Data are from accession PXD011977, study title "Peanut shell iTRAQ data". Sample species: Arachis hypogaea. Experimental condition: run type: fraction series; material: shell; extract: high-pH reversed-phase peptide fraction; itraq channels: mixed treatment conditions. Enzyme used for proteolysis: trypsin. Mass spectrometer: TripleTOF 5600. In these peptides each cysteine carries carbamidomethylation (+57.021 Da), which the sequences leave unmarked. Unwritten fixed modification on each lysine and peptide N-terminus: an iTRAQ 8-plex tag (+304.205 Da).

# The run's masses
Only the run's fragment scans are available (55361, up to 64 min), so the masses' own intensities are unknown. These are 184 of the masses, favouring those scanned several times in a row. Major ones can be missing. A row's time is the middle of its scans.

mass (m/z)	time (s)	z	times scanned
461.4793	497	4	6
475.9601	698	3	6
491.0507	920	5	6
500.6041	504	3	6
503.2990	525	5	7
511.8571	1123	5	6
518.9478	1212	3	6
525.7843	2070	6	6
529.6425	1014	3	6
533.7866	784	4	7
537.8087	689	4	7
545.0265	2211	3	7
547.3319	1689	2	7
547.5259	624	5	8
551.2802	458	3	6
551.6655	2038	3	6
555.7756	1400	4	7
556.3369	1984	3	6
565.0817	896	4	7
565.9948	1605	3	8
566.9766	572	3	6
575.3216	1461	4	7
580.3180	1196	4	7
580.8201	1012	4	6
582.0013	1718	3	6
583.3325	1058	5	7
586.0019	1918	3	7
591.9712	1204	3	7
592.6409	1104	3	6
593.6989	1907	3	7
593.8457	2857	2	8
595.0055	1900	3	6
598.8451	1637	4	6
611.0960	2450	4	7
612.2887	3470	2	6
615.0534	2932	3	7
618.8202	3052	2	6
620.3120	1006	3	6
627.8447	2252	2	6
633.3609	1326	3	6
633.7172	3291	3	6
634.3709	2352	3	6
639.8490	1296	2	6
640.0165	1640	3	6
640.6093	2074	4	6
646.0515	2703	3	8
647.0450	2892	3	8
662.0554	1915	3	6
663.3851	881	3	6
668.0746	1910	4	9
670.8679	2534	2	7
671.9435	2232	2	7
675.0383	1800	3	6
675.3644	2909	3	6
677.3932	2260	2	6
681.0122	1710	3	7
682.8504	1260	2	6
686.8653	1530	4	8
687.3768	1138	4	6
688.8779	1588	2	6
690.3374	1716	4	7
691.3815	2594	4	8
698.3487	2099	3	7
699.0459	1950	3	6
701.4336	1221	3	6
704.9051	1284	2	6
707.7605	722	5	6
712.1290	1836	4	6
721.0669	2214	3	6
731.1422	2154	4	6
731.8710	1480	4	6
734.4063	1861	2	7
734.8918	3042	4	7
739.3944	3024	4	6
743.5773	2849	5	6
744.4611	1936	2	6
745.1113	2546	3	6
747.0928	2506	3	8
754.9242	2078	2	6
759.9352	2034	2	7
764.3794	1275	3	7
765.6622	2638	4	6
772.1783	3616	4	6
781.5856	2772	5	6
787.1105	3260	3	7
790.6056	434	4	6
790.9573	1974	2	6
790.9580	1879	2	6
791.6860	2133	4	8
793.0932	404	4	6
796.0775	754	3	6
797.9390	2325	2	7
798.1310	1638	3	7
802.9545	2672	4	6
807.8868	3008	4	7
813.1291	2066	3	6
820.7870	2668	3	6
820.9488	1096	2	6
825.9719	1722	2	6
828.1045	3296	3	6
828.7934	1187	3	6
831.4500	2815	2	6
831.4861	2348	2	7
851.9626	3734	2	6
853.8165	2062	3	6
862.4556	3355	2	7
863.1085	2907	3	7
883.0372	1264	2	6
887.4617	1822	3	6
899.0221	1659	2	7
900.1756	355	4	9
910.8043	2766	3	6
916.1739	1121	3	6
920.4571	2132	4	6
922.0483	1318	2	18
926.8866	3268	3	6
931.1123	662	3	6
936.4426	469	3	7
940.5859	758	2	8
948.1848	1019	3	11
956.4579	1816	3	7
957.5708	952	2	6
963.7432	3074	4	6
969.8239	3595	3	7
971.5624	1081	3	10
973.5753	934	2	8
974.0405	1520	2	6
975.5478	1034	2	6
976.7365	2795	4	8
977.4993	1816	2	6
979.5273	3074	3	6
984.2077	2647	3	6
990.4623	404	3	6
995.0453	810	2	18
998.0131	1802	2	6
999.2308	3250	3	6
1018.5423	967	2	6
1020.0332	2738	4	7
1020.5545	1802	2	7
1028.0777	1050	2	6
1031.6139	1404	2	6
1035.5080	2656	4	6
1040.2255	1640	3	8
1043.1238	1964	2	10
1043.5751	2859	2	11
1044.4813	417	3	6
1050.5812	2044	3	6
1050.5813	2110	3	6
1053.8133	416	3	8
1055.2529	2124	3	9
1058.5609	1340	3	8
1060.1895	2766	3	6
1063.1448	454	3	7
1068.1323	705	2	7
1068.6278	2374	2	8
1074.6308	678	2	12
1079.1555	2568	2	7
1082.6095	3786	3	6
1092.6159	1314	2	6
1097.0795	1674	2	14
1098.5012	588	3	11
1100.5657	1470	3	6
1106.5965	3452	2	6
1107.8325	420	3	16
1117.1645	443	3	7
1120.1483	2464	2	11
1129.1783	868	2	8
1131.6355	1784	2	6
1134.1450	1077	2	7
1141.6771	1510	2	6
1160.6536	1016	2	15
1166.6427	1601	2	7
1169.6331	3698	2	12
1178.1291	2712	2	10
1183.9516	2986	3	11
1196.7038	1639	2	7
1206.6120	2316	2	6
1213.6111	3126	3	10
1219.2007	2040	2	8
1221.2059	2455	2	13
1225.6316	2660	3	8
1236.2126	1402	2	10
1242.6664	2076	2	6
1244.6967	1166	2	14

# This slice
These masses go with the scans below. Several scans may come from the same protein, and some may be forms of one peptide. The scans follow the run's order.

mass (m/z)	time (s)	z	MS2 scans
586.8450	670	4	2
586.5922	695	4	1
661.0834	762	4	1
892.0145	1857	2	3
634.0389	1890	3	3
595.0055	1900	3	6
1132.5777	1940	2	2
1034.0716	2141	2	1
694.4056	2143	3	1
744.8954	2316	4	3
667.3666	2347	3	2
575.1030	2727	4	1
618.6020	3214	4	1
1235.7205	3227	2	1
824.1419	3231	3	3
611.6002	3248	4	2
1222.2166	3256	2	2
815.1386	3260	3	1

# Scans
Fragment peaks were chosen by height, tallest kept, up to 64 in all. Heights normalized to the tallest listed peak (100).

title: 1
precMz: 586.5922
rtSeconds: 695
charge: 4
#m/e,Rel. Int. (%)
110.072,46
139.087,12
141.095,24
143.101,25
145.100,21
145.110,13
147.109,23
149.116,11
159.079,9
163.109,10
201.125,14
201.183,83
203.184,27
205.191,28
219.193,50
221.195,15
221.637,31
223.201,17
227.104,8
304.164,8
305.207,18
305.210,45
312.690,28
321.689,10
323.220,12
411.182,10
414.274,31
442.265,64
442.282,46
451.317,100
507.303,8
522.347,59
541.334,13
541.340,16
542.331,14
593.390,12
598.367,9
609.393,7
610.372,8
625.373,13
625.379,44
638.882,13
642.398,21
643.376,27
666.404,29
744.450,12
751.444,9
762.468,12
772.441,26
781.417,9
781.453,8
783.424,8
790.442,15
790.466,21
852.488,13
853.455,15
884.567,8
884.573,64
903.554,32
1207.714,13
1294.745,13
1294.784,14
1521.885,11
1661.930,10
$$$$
Candidates: {"FKPPESVQASAAAK": "probable, 90%"}
Annotation: 305.21 cleaved tag; 411.18 int PPES; 451.32 y1; 522.35 y2; 593.39 y3; 638.88 b6-18(2+); 751.44 y5; 884.57 b2; 1207.71 b5; 1294.75 b6; 1521.89 b8; 1661.93 b10-18

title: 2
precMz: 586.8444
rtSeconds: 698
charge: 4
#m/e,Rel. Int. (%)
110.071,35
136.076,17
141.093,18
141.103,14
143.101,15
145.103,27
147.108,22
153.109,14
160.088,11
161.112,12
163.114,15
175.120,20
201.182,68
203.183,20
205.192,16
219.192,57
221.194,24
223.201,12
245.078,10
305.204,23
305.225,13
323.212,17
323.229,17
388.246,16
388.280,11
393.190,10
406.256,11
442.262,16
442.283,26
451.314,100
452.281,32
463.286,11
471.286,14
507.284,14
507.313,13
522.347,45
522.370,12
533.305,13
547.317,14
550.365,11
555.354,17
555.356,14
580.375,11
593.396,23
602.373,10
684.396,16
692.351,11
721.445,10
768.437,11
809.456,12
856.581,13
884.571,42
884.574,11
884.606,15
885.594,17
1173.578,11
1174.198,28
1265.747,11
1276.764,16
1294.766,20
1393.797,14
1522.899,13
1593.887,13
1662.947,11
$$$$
Candidates: {"FKPPESVQASAAAK at M+1": "favoured, 65%", "FKPPESVQ[Deamidated]ASAAAK": "outside chance, 25%"}
Annotation (first sequence): 451.31 y1; 452.28 b1; 522.35 y2; 593.40 y3; 856.58 a2; 884.57 b2; 1276.76 b6-18; 1294.77 b6; 1662.95 b10-17

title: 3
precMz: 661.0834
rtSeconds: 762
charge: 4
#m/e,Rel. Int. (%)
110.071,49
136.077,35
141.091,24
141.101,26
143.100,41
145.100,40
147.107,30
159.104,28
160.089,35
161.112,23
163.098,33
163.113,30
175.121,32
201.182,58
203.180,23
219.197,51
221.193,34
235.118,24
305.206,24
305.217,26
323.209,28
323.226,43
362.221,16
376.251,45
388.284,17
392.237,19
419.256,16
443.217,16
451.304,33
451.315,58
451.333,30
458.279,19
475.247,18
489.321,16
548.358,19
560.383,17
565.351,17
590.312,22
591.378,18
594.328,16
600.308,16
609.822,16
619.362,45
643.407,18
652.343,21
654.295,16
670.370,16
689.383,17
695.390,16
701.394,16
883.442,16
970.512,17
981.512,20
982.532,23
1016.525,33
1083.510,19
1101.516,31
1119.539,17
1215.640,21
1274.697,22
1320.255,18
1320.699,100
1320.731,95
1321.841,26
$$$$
Candidates: {"ASGVPHEVHIYPGNSHAFM[Oxidation]NR at M+1": "outside chance, 30%", "another sequence or form": "favoured, 70%"}
Annotation: 110.07 imm. H; 136.08 imm. Y; 175.12 y1; 376.25 b1; 591.38 a4; 609.82 b9(2+); 619.36 b4; 654.30 y5; 982.53 b7

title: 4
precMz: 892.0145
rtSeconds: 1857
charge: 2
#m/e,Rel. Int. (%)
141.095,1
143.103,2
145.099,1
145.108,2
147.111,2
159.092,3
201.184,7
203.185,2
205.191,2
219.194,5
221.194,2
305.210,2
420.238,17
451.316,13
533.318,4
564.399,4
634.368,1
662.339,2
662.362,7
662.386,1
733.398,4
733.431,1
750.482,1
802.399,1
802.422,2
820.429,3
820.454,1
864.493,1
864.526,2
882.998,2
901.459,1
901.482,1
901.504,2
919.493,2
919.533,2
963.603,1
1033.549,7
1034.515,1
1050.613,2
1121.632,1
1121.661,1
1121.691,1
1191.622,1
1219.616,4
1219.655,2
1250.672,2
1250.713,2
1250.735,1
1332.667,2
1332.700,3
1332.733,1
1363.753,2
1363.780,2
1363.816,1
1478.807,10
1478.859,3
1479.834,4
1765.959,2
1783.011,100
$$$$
Candidates: {"DIEASVNWLK": "secure, 99%"}
Annotation: 159.09 imm. W; 305.21 cleaved tag; 420.24 b1; 451.32 y1; 533.32 b2; 564.40 y2; 634.37 a3; 662.36 b3; 733.40 b4; 750.48 y3; 802.42 b5-18; 820.43 b5; 864.53 y4; 883.00 precursor-18(2+); 901.48 b6-18; 919.49 b6; 963.60 y5; 1033.55 b7; 1050.61 y6; 1121.66 y7; 1191.62 a8; 1219.62 b8; 1250.71 y8; 1332.70 b9; 1363.78 y9; 1783.01 precursor

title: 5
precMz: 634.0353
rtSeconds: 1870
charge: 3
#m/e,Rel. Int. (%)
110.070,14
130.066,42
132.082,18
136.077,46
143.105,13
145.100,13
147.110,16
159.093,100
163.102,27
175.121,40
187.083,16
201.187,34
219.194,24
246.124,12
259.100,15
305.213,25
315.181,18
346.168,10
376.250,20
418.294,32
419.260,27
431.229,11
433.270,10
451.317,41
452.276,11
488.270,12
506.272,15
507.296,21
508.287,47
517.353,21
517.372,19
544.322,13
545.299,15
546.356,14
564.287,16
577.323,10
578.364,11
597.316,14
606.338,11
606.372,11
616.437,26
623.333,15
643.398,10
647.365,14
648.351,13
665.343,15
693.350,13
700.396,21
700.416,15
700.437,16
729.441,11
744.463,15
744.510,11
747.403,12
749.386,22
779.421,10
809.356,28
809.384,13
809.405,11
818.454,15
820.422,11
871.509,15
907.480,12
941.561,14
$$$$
Candidates: {"IVVAGAGSAGIGVLNAAR": "probable, 90%"}
Annotation: 175.12 y1; 305.21 cleaved tag; 418.29 b1; 431.23 y4; 517.37 b2; 544.32 y5; 616.44 b3; 643.40 y6; 700.42 y7; 744.51 b5; 941.56 y10

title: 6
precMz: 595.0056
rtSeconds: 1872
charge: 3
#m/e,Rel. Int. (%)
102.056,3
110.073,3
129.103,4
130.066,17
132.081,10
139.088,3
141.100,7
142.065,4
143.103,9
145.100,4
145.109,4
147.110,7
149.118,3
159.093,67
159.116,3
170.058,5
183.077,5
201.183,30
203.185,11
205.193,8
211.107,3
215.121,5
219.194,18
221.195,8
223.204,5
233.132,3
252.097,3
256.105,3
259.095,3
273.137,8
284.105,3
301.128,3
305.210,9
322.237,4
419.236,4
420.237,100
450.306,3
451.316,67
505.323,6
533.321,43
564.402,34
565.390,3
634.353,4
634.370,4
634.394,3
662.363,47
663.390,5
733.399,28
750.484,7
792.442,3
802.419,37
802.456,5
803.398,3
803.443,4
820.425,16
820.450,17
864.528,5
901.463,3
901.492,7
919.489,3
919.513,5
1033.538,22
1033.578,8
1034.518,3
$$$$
Same neutral mass as scan 4, at another charge and at about the same time. Recurring here: scan 4's b4, b5, b6, b7, y1, y2, y3 and y4.
Candidates: {"DIEASVNWLK": "secure, 99%"}
Annotation: 159.09 imm. W; 301.13 int NW; 305.21 cleaved tag; 420.24 b1; 451.32 y1; 505.32 a2; 533.32 b2; 564.40 y2; 634.37 a3; 662.36 b3; 733.40 b4; 750.48 y3; 802.42 b5-18; 820.43 b5; 864.53 y4; 901.49 b6-18; 919.51 b6; 1033.54 b7; 1033.58 y6-17

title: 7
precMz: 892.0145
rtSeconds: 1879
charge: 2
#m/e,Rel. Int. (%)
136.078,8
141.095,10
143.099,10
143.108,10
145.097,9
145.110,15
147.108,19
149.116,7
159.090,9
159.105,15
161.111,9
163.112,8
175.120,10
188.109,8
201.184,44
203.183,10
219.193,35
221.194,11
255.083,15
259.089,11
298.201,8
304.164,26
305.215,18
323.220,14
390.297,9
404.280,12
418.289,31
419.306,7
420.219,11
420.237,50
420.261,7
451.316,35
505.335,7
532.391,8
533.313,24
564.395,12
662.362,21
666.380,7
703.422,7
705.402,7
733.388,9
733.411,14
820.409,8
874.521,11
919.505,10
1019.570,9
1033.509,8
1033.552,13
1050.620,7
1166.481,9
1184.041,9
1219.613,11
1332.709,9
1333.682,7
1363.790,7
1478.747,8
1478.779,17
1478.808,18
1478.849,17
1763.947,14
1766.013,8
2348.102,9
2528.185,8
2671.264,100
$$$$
The same precursor as scan 4 and at about the same time. Shared peaks include that scan's b6, b7, b8, b9, y1, y2, y6 and y9.
Candidates: {"DIEASVNWLK": "secure, 99%"}
Annotation: 159.09 imm. W; 420.24 b1; 451.32 y1; 505.34 a2; 533.31 b2; 564.40 y2; 662.36 b3; 705.40 a4; 733.41 b4; 919.51 b6; 1033.55 b7; 1050.62 y6; 1219.61 b8; 1332.71 b9; 1363.79 y9

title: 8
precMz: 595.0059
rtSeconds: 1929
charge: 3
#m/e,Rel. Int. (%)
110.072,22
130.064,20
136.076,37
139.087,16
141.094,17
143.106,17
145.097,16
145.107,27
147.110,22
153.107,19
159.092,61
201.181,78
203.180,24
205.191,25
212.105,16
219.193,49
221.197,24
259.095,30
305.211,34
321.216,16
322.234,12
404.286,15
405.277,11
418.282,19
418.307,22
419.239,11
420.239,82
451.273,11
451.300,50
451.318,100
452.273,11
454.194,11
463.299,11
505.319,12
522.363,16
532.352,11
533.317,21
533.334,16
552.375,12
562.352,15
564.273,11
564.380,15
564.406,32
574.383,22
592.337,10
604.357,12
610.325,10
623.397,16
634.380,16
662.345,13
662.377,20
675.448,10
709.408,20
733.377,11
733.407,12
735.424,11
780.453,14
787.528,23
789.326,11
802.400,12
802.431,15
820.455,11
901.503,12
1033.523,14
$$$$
The same precursor as scan 6. Recurring here: scan 6's b1, b2, b3, b4, y1 and y2.
Candidates: {"DIEASVNWLK": "secure, 99%"}
Annotation: 159.09 imm. W; 420.24 b1; 451.32 y1; 505.32 a2; 533.32 b2; 564.41 y2; 634.38 a3; 662.38 b3; 733.41 b4; 802.43 b5-18; 901.50 b6-18

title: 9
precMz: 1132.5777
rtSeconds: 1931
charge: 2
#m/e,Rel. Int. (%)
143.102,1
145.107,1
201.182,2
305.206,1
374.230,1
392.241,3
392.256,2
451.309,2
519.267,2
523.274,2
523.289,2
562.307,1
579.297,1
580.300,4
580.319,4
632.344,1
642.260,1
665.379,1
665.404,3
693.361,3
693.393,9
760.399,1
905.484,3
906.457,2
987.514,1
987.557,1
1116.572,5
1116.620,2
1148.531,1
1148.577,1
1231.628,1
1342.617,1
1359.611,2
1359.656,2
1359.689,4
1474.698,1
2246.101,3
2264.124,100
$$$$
Candidates: {"SMGLPDQDEGAVQLAWSR": "secure, 99%"}
Annotation: 392.24 b1; 519.27 y4; 523.29 b2; 562.31 b3-18; 580.30 b3; 632.34 y5; 693.39 b4; 760.40 y6; 905.48 b6; 987.56 y9; 1116.57 y10; 1148.58 b8; 1231.63 y11; 1342.62 y12-17; 1359.66 y12; 1474.70 y13; 2264.12 precursor

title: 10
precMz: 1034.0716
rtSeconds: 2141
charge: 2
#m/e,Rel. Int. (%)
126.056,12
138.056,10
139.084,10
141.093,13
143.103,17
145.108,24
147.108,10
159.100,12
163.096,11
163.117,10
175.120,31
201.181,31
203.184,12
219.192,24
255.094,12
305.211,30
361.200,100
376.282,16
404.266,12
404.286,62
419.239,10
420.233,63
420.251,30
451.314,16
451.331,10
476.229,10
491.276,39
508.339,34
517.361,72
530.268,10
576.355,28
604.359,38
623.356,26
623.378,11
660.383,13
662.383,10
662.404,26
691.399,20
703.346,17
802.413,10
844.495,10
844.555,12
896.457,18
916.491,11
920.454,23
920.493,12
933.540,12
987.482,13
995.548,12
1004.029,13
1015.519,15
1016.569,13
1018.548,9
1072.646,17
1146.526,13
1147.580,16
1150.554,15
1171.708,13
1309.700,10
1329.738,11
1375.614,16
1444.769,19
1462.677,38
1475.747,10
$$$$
Candidates: {"VLPVMIDVGTN[Deamidated]N[Deamidated]GK": "probable, 95%"}
Annotation: 305.21 cleaved tag; 376.28 a1; 404.29 b1; 451.31 y1; 508.34 y2; 517.36 b2; 623.36 y3; 896.46 y6; 995.55 y7; 1072.65 b7; 1171.71 b8

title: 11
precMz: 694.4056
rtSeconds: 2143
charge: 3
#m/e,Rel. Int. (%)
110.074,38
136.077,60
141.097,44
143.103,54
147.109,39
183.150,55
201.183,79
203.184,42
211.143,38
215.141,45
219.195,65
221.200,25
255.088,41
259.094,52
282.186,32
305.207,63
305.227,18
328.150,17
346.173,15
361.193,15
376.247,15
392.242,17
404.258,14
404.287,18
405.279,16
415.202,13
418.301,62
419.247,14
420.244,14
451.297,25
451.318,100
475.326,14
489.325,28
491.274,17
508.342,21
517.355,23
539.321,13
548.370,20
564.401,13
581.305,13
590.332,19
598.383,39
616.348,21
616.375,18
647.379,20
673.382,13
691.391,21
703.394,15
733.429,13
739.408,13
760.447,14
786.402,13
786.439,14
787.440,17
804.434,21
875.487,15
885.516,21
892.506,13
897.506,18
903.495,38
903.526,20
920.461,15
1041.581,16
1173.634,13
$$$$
Candidates: not identified

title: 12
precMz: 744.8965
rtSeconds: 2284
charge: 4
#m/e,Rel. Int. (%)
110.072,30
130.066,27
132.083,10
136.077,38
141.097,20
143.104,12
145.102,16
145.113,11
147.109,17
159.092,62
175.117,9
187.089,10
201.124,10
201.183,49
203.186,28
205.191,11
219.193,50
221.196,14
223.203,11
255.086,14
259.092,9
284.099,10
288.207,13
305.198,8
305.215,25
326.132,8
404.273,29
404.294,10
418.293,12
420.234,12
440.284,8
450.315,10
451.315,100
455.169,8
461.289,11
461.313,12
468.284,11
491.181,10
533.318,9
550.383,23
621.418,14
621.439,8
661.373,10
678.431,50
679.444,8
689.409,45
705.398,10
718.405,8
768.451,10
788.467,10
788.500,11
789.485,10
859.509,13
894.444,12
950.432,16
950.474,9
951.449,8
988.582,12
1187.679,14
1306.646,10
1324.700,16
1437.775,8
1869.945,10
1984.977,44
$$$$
Candidates: {"VGLDVAEAQHLM[Oxidation]DGLDWQGAVK": "secure, 99%"}
Annotation: 110.07 imm. H; 159.09 imm. W; 404.27 b1; 451.32 y1; 461.29 b2; 550.38 y2; 621.42 y3; 678.43 y4; 689.41 b4; 788.47 b5; 789.49 y5-17; 859.51 b6; 950.47 y14-18(2+); 1324.70 b10; 1437.78 b11; 1869.95 b15; 1984.98 b16

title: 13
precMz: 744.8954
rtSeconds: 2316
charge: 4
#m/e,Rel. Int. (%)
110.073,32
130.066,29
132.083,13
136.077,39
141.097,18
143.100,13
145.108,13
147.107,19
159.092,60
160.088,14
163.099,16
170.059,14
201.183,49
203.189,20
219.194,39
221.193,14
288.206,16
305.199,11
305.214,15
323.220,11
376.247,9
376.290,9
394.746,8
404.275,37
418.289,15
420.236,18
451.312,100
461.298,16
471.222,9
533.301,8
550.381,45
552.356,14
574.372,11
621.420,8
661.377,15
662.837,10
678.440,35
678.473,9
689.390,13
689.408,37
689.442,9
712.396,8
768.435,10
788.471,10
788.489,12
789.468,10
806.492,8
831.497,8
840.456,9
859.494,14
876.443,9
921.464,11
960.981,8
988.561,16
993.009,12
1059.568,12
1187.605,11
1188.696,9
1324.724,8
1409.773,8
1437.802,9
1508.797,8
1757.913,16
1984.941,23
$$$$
The same precursor as scan 12. Recurring here: that scan's b4, b10, b11, b16, y1, y2, y3 and y4.
Candidates: {"VGLDVAEAQHLM[Oxidation]DGLDWQGAVK": "secure, 98%"}
Annotation: 110.07 imm. H; 159.09 imm. W; 376.29 a1; 404.28 b1; 451.31 y1; 461.30 b2; 550.38 y2; 574.37 b3; 621.42 y3; 678.44 y4; 689.41 b4; 788.49 b5; 789.47 y5-17; 806.49 y5; 988.56 b7; 993.01 b16(2+); 1324.72 b10; 1437.80 b11; 1984.94 b16

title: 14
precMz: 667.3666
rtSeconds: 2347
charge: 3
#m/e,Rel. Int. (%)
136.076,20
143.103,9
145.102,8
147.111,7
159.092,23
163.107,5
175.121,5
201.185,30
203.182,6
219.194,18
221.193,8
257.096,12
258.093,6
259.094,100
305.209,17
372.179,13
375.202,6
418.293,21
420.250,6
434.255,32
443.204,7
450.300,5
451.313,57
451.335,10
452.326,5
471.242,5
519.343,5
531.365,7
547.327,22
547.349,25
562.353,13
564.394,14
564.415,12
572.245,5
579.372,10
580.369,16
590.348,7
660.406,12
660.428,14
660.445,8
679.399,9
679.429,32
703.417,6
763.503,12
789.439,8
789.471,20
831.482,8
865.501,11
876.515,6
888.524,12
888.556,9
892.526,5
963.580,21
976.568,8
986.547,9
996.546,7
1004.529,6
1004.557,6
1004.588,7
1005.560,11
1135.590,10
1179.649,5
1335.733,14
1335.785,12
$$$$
Candidates: {"ELLESQMWDLK": "secure, 99%"}
Annotation: 159.09 imm. W; 434.26 b1; 451.31 y1; 519.34 a2; 547.35 b2; 564.39 y2; 660.43 b3; 679.43 y3; 789.47 b4; 865.50 y4; 876.52 b5; 986.55 b6-18; 996.55 y5; 1004.56 b6; 1135.59 b7

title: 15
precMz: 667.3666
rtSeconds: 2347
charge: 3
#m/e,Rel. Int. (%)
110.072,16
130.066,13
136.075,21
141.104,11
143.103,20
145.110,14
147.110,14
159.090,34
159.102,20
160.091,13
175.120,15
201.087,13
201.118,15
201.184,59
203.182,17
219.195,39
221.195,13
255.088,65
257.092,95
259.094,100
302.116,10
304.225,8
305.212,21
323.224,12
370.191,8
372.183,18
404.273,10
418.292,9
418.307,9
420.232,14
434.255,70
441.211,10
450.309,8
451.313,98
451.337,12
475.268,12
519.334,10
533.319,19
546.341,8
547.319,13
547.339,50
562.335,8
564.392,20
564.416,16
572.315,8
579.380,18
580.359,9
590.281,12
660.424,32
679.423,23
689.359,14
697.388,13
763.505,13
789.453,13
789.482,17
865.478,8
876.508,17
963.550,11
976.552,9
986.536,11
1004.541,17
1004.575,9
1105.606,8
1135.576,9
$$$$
Same precursor as scan 14 and at about the same time. Recurring here: scan 14's b3, b4, b5, b6, b7, y1, y2 and y3.
Candidates: {"ELLESQMWDLK": "secure, 99%"}
Annotation: 159.09 imm. W; 305.21 cleaved tag; 434.26 b1; 451.31 y1; 519.33 a2; 547.34 b2; 564.39 y2; 660.42 b3; 679.42 y3; 789.45 b4; 876.51 b5; 976.55 a6; 986.54 b6-18; 1004.54 b6; 1135.58 b7

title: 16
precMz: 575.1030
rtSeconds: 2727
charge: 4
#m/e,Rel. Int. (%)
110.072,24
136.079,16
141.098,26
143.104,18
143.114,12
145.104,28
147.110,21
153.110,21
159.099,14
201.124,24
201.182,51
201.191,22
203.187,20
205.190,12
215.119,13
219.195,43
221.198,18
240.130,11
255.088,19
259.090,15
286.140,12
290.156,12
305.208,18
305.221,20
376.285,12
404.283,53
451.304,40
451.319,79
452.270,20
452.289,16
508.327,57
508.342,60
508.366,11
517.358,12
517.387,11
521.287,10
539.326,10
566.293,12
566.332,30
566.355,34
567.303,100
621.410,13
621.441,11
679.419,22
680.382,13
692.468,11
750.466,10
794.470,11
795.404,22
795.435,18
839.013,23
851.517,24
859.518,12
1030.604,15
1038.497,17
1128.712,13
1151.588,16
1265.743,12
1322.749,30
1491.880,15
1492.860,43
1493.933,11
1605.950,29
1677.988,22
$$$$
Candidates: {"VLGLGDLGVHGIGIAIGK": "secure, 99%"}
Annotation: 110.07 imm. H; 286.14 int LGD; 376.29 a1; 404.28 b1; 451.32 y1; 508.33 y8-17(2+); 508.34 y2; 517.36 b2; 692.47 y4; 794.47 b14-18(2+); 839.01 b15(2+); 859.52 b6; 1128.71 b9; 1265.74 b10; 1322.75 b11; 1492.86 b13; 1605.95 b14

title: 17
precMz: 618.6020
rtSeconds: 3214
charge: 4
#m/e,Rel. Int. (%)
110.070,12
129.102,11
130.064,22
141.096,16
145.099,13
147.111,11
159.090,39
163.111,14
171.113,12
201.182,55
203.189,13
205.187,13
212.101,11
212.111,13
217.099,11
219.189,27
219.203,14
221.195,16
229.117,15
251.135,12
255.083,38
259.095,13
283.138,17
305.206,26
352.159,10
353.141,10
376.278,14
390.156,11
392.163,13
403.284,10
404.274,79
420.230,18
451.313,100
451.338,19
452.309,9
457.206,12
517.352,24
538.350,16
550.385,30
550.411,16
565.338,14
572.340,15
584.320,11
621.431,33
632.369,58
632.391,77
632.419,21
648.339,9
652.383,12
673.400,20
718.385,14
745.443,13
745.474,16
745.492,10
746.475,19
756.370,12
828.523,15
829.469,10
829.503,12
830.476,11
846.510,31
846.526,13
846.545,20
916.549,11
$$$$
Candidates: {"VIDLTPN[Deamidated]ASSLWTFAVK": "uncertain, 45%", "VIDLTPNASSLWTFAVK at M+1": "uncertain, 40%", "another sequence or form": "outside chance, 15%"}
Annotation (first sequence): 159.09 imm. W; 404.27 b1; 451.31 y1; 550.39 y2; 621.43 y3; 632.39 b3; 745.47 b4; 828.52 b5-18; 846.53 b5

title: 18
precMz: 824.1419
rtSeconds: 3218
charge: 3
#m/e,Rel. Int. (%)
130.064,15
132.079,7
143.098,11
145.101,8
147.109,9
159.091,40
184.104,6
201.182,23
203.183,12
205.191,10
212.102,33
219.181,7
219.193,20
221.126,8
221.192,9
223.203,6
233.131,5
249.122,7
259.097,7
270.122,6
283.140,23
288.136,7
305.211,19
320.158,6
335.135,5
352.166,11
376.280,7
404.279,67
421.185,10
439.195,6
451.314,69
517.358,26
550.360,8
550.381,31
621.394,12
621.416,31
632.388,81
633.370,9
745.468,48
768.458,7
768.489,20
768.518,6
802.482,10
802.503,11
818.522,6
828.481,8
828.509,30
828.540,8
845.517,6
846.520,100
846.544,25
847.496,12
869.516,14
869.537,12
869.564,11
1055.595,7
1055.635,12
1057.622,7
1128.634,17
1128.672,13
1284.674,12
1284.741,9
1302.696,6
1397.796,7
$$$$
Candidates: {"VIDLTPNASSLWTFAVK": "secure, 99%"}
Annotation: 159.09 imm. W; 212.10 int PN; 221.13 int TF-28; 249.12 int TF; 283.14 int PNA; 305.21 cleaved tag; 320.16 int TFA; 376.28 a1; 404.28 b1; 451.31 y1; 517.36 b2; 550.38 y2; 621.42 y3; 632.39 b3; 745.47 b4; 768.49 y4; 818.52 a5; 828.51 b5-18; 846.52 b5; 869.54 y5; 1055.64 y6; 1057.62 b7; 1128.67 b8; 1302.70 b10; 1397.80 b11-18

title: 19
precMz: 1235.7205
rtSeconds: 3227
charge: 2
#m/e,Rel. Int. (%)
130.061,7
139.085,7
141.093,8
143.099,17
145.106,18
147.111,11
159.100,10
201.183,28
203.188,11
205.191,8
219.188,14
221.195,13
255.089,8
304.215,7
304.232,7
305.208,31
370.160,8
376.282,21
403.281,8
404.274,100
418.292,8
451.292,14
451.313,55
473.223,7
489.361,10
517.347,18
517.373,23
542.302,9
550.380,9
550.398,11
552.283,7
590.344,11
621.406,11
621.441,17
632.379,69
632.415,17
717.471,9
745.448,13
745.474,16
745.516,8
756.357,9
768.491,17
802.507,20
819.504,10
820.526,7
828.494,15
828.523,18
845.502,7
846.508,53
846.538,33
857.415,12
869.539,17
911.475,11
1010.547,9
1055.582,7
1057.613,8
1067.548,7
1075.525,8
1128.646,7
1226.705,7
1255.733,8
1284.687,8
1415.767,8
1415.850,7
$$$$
Same neutral mass as scan 18, at another charge and at about the same time. Recurring here: that scan's b1, b4, b5, b7, y1, y2, y4 and y5.
Candidates: {"VIDLTPNASSLWTFAVK": "secure, 99%"}
Annotation: 376.28 a1; 404.27 b1; 451.31 y1; 489.36 a2; 517.37 b2; 550.38 y2; 745.47 b4; 768.49 y4; 828.52 b5-18; 846.54 b5; 869.54 y5; 1057.61 b7; 1128.65 b8; 1226.71 precursor-18(2+); 1255.73 y8; 1284.69 b10-18

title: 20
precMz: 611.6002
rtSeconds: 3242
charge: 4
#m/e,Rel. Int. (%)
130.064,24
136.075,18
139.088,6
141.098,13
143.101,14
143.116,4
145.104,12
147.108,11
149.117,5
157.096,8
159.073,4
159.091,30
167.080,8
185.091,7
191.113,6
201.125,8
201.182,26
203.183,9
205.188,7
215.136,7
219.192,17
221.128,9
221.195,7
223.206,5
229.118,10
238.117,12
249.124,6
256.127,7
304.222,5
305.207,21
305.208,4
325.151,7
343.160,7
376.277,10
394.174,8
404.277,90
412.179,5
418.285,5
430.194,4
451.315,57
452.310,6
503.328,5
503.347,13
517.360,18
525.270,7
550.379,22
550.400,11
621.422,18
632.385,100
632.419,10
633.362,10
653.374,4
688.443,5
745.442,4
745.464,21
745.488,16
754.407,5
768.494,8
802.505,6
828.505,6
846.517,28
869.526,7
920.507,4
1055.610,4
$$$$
Candidates: {"VIDLTPSASSLWTFAVK": "secure, 99%"}
Annotation: 157.10 int PS-28; 159.07 int SA; 159.09 imm. W; 167.08 int PS-18; 185.09 int PS; 215.14 int LT; 229.12 int ID; 238.12 int PSA-18; 256.13 int PSA; 305.21 cleaved tag; 343.16 int PSAS; 376.28 a1; 404.28 b1; 451.32 y1; 517.36 b2; 550.38 y2; 621.42 y3; 632.39 b3; 745.46 b4; 768.49 y4; 828.51 b5-18; 846.52 b5; 869.53 y5; 1055.61 y6

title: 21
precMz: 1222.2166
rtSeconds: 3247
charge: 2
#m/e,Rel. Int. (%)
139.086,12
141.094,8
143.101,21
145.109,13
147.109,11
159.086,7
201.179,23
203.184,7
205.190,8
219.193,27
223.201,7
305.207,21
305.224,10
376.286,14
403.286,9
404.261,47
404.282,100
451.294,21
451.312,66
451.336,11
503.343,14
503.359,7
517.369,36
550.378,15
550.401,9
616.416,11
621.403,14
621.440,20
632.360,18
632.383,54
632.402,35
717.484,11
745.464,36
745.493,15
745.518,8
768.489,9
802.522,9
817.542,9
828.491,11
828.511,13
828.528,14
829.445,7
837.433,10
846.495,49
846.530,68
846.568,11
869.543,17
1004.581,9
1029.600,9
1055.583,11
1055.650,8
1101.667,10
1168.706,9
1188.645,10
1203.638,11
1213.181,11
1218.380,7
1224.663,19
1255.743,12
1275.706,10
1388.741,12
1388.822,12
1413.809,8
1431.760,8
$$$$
Same neutral mass as scan 20, in a different charge state and at about the same time. Recurring here: that scan's b2, b3, b4, b5, y1, y2, y4 and y5.
Candidates: {"VIDLTPSASSLWTFAVK": "secure, 99%"}
Annotation: 376.29 a1; 404.28 b1; 451.31 y1; 517.37 b2; 550.38 y2; 632.38 b3; 717.48 a4; 745.46 b4; 768.49 y4; 828.51 b5-18; 846.53 b5; 869.54 y5; 1101.67 b8; 1168.71 y7; 1213.18 precursor-18(2+); 1255.74 y8; 1275.71 b10; 1413.81 y10

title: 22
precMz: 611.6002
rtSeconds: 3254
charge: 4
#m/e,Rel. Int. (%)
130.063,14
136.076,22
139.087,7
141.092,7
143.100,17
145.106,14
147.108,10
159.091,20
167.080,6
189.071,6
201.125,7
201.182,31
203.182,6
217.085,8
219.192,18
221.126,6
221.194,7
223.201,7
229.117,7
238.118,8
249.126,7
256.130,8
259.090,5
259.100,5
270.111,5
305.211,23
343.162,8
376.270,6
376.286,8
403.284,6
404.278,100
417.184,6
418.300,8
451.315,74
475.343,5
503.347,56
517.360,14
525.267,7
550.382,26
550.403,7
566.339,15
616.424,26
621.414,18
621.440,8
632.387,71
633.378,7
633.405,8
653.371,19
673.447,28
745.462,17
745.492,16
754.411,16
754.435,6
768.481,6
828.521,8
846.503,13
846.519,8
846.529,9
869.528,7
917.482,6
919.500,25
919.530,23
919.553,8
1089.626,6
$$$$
The same precursor as scan 20 and at about the same time. Shared peaks include scan 20's b3, b4, b5, y1, y2, y3, y4 and y5.
Candidates: {"VIDLTPSASSLWTFAVK": "secure, 99%"}
Annotation: 159.09 imm. W; 305.21 cleaved tag; 376.29 a1; 404.28 b1; 451.32 y1; 517.36 b2; 550.38 y2; 621.41 y3; 632.39 b3; 745.46 b4; 768.48 y4; 828.52 b5-18; 846.52 b5; 869.53 y5
Apparently also in the isolation window: VVIGMDVAASEFYTSDK, charge 4, m/z 610.82; its peaks: 503.35 b2; 566.34 y2; 616.42 b3; 653.37 y3; 673.45 b4; 917.48 y5

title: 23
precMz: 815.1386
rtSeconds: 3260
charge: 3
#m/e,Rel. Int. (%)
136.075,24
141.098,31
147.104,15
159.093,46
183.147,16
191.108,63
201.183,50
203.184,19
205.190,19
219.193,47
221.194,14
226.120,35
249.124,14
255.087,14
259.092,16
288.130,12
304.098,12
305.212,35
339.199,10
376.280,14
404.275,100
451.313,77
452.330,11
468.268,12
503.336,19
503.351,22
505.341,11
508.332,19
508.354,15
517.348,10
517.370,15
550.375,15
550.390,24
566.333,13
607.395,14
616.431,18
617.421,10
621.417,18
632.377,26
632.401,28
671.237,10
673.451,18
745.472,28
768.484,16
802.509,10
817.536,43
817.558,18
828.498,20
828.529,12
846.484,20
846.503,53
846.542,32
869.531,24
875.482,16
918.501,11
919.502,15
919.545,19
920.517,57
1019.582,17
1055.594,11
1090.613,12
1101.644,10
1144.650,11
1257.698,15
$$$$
The same neutral mass as scan 20, at another charge and at about the same time. Shared peaks include that scan's b4, b5, y1, y2, y3, y4, y5 and y6.
Candidates: {"VIDLTPSASSLWTFAVK": "secure, 99%"}
Annotation: 159.09 imm. W; 305.21 cleaved tag; 376.28 a1; 404.28 b1; 451.31 y1; 517.37 b2; 550.39 y2; 621.42 y3; 632.40 b3; 745.47 b4; 768.48 y4; 828.50 b5-18; 846.50 b5; 869.53 y5; 1055.59 y6; 1101.64 b8; 1257.70 b10-18

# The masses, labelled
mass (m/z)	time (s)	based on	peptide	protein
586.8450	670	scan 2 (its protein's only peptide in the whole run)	FKPPESVQASAAAK at M+1 (uncertain)	Protein MAINTENANCE OF PSII UNDER HIGH LIGHT 1 (A0A445C0B7) (rests on one peptide)
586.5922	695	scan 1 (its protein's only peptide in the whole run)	FKPPESVQASAAAK	Protein MAINTENANCE OF PSII UNDER HIGH LIGHT 1 (A0A445C0B7) (rests on one peptide)
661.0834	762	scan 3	ASGVPHEVHIYPGNSHAFM[Oxidation]NR at M+1 (only a guess)	Dienelactone hydrolase domain-containing protein (A0A445A5Z7), if the peptide is right
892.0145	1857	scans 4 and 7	DIEASVNWLK	Dienelactone hydrolase domain-containing protein (A0A445A5Z7)
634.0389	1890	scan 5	IVVAGAGSAGIGVLNAAR	Malic enzyme (A0A445EIS2)
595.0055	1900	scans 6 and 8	DIEASVNWLK	Dienelactone hydrolase domain-containing protein (A0A445A5Z7)
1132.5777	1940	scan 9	SMGLPDQDEGAVQLAWSR	Dienelactone hydrolase domain-containing protein (A0A445A5Z7)
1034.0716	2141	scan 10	VLPVMIDVGTN[Deamidated]N[Deamidated]GK	Malic enzyme (A0A445EIS2)
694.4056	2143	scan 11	no label	-
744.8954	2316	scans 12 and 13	VGLDVAEAQHLM[Oxidation]DGLDWQGAVK	Dienelactone hydrolase domain-containing protein (A0A445A5Z7)
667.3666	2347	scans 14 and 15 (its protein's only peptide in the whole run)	ELLESQMWDLK	E3 UFM1-protein ligase 1 homolog (A0A445A9Q6) (rests on one peptide)
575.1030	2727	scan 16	VLGLGDLGVHGIGIAIGK	Malic enzyme (A0A445EIS2)
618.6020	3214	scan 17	VIDLTPN[Deamidated]ASSLWTFAVK (uncertain)	Enoyl reductase (ER) domain-containing protein (A0A445A6F4)
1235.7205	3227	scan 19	VIDLTPNASSLWTFAVK	Enoyl reductase (ER) domain-containing protein (A0A445A6F4)
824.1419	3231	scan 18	VIDLTPNASSLWTFAVK	Enoyl reductase (ER) domain-containing protein (A0A445A6F4)
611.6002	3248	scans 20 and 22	VIDLTPSASSLWTFAVK	a variant or close relative of Enoyl reductase (ER) domain-containing protein (A0A445A6F4)
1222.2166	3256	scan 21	VIDLTPSASSLWTFAVK	a variant or close relative of Enoyl reductase (ER) domain-containing protein (A0A445A6F4)
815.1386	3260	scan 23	VIDLTPSASSLWTFAVK	a variant or close relative of Enoyl reductase (ER) domain-containing protein (A0A445A6F4)

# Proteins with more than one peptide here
- Scans 4, 6, 7, 8, 9, 12 and 13: 3 peptides of Dienelactone hydrolase domain-containing protein (Ahy_B03g067178, A0A445A5Z7). These scans cover residues 103-134 and 245-262 of its 273 residues. Scan 3 may belong here too.
- Scans 5, 10 and 16: 3 peptides of Malic enzyme (Ahy_A02g010012, A0A445EIS2). These scans cover residues 196-213, 228-241 and 339-356 of its 622 residues.
- Scans 17, 18, 19, 20, 21, 22 and 23: 2 peptides of Enoyl reductase (ER) domain-containing protein (Ahy_B03g067317, A0A445A6F4) or of its close relatives.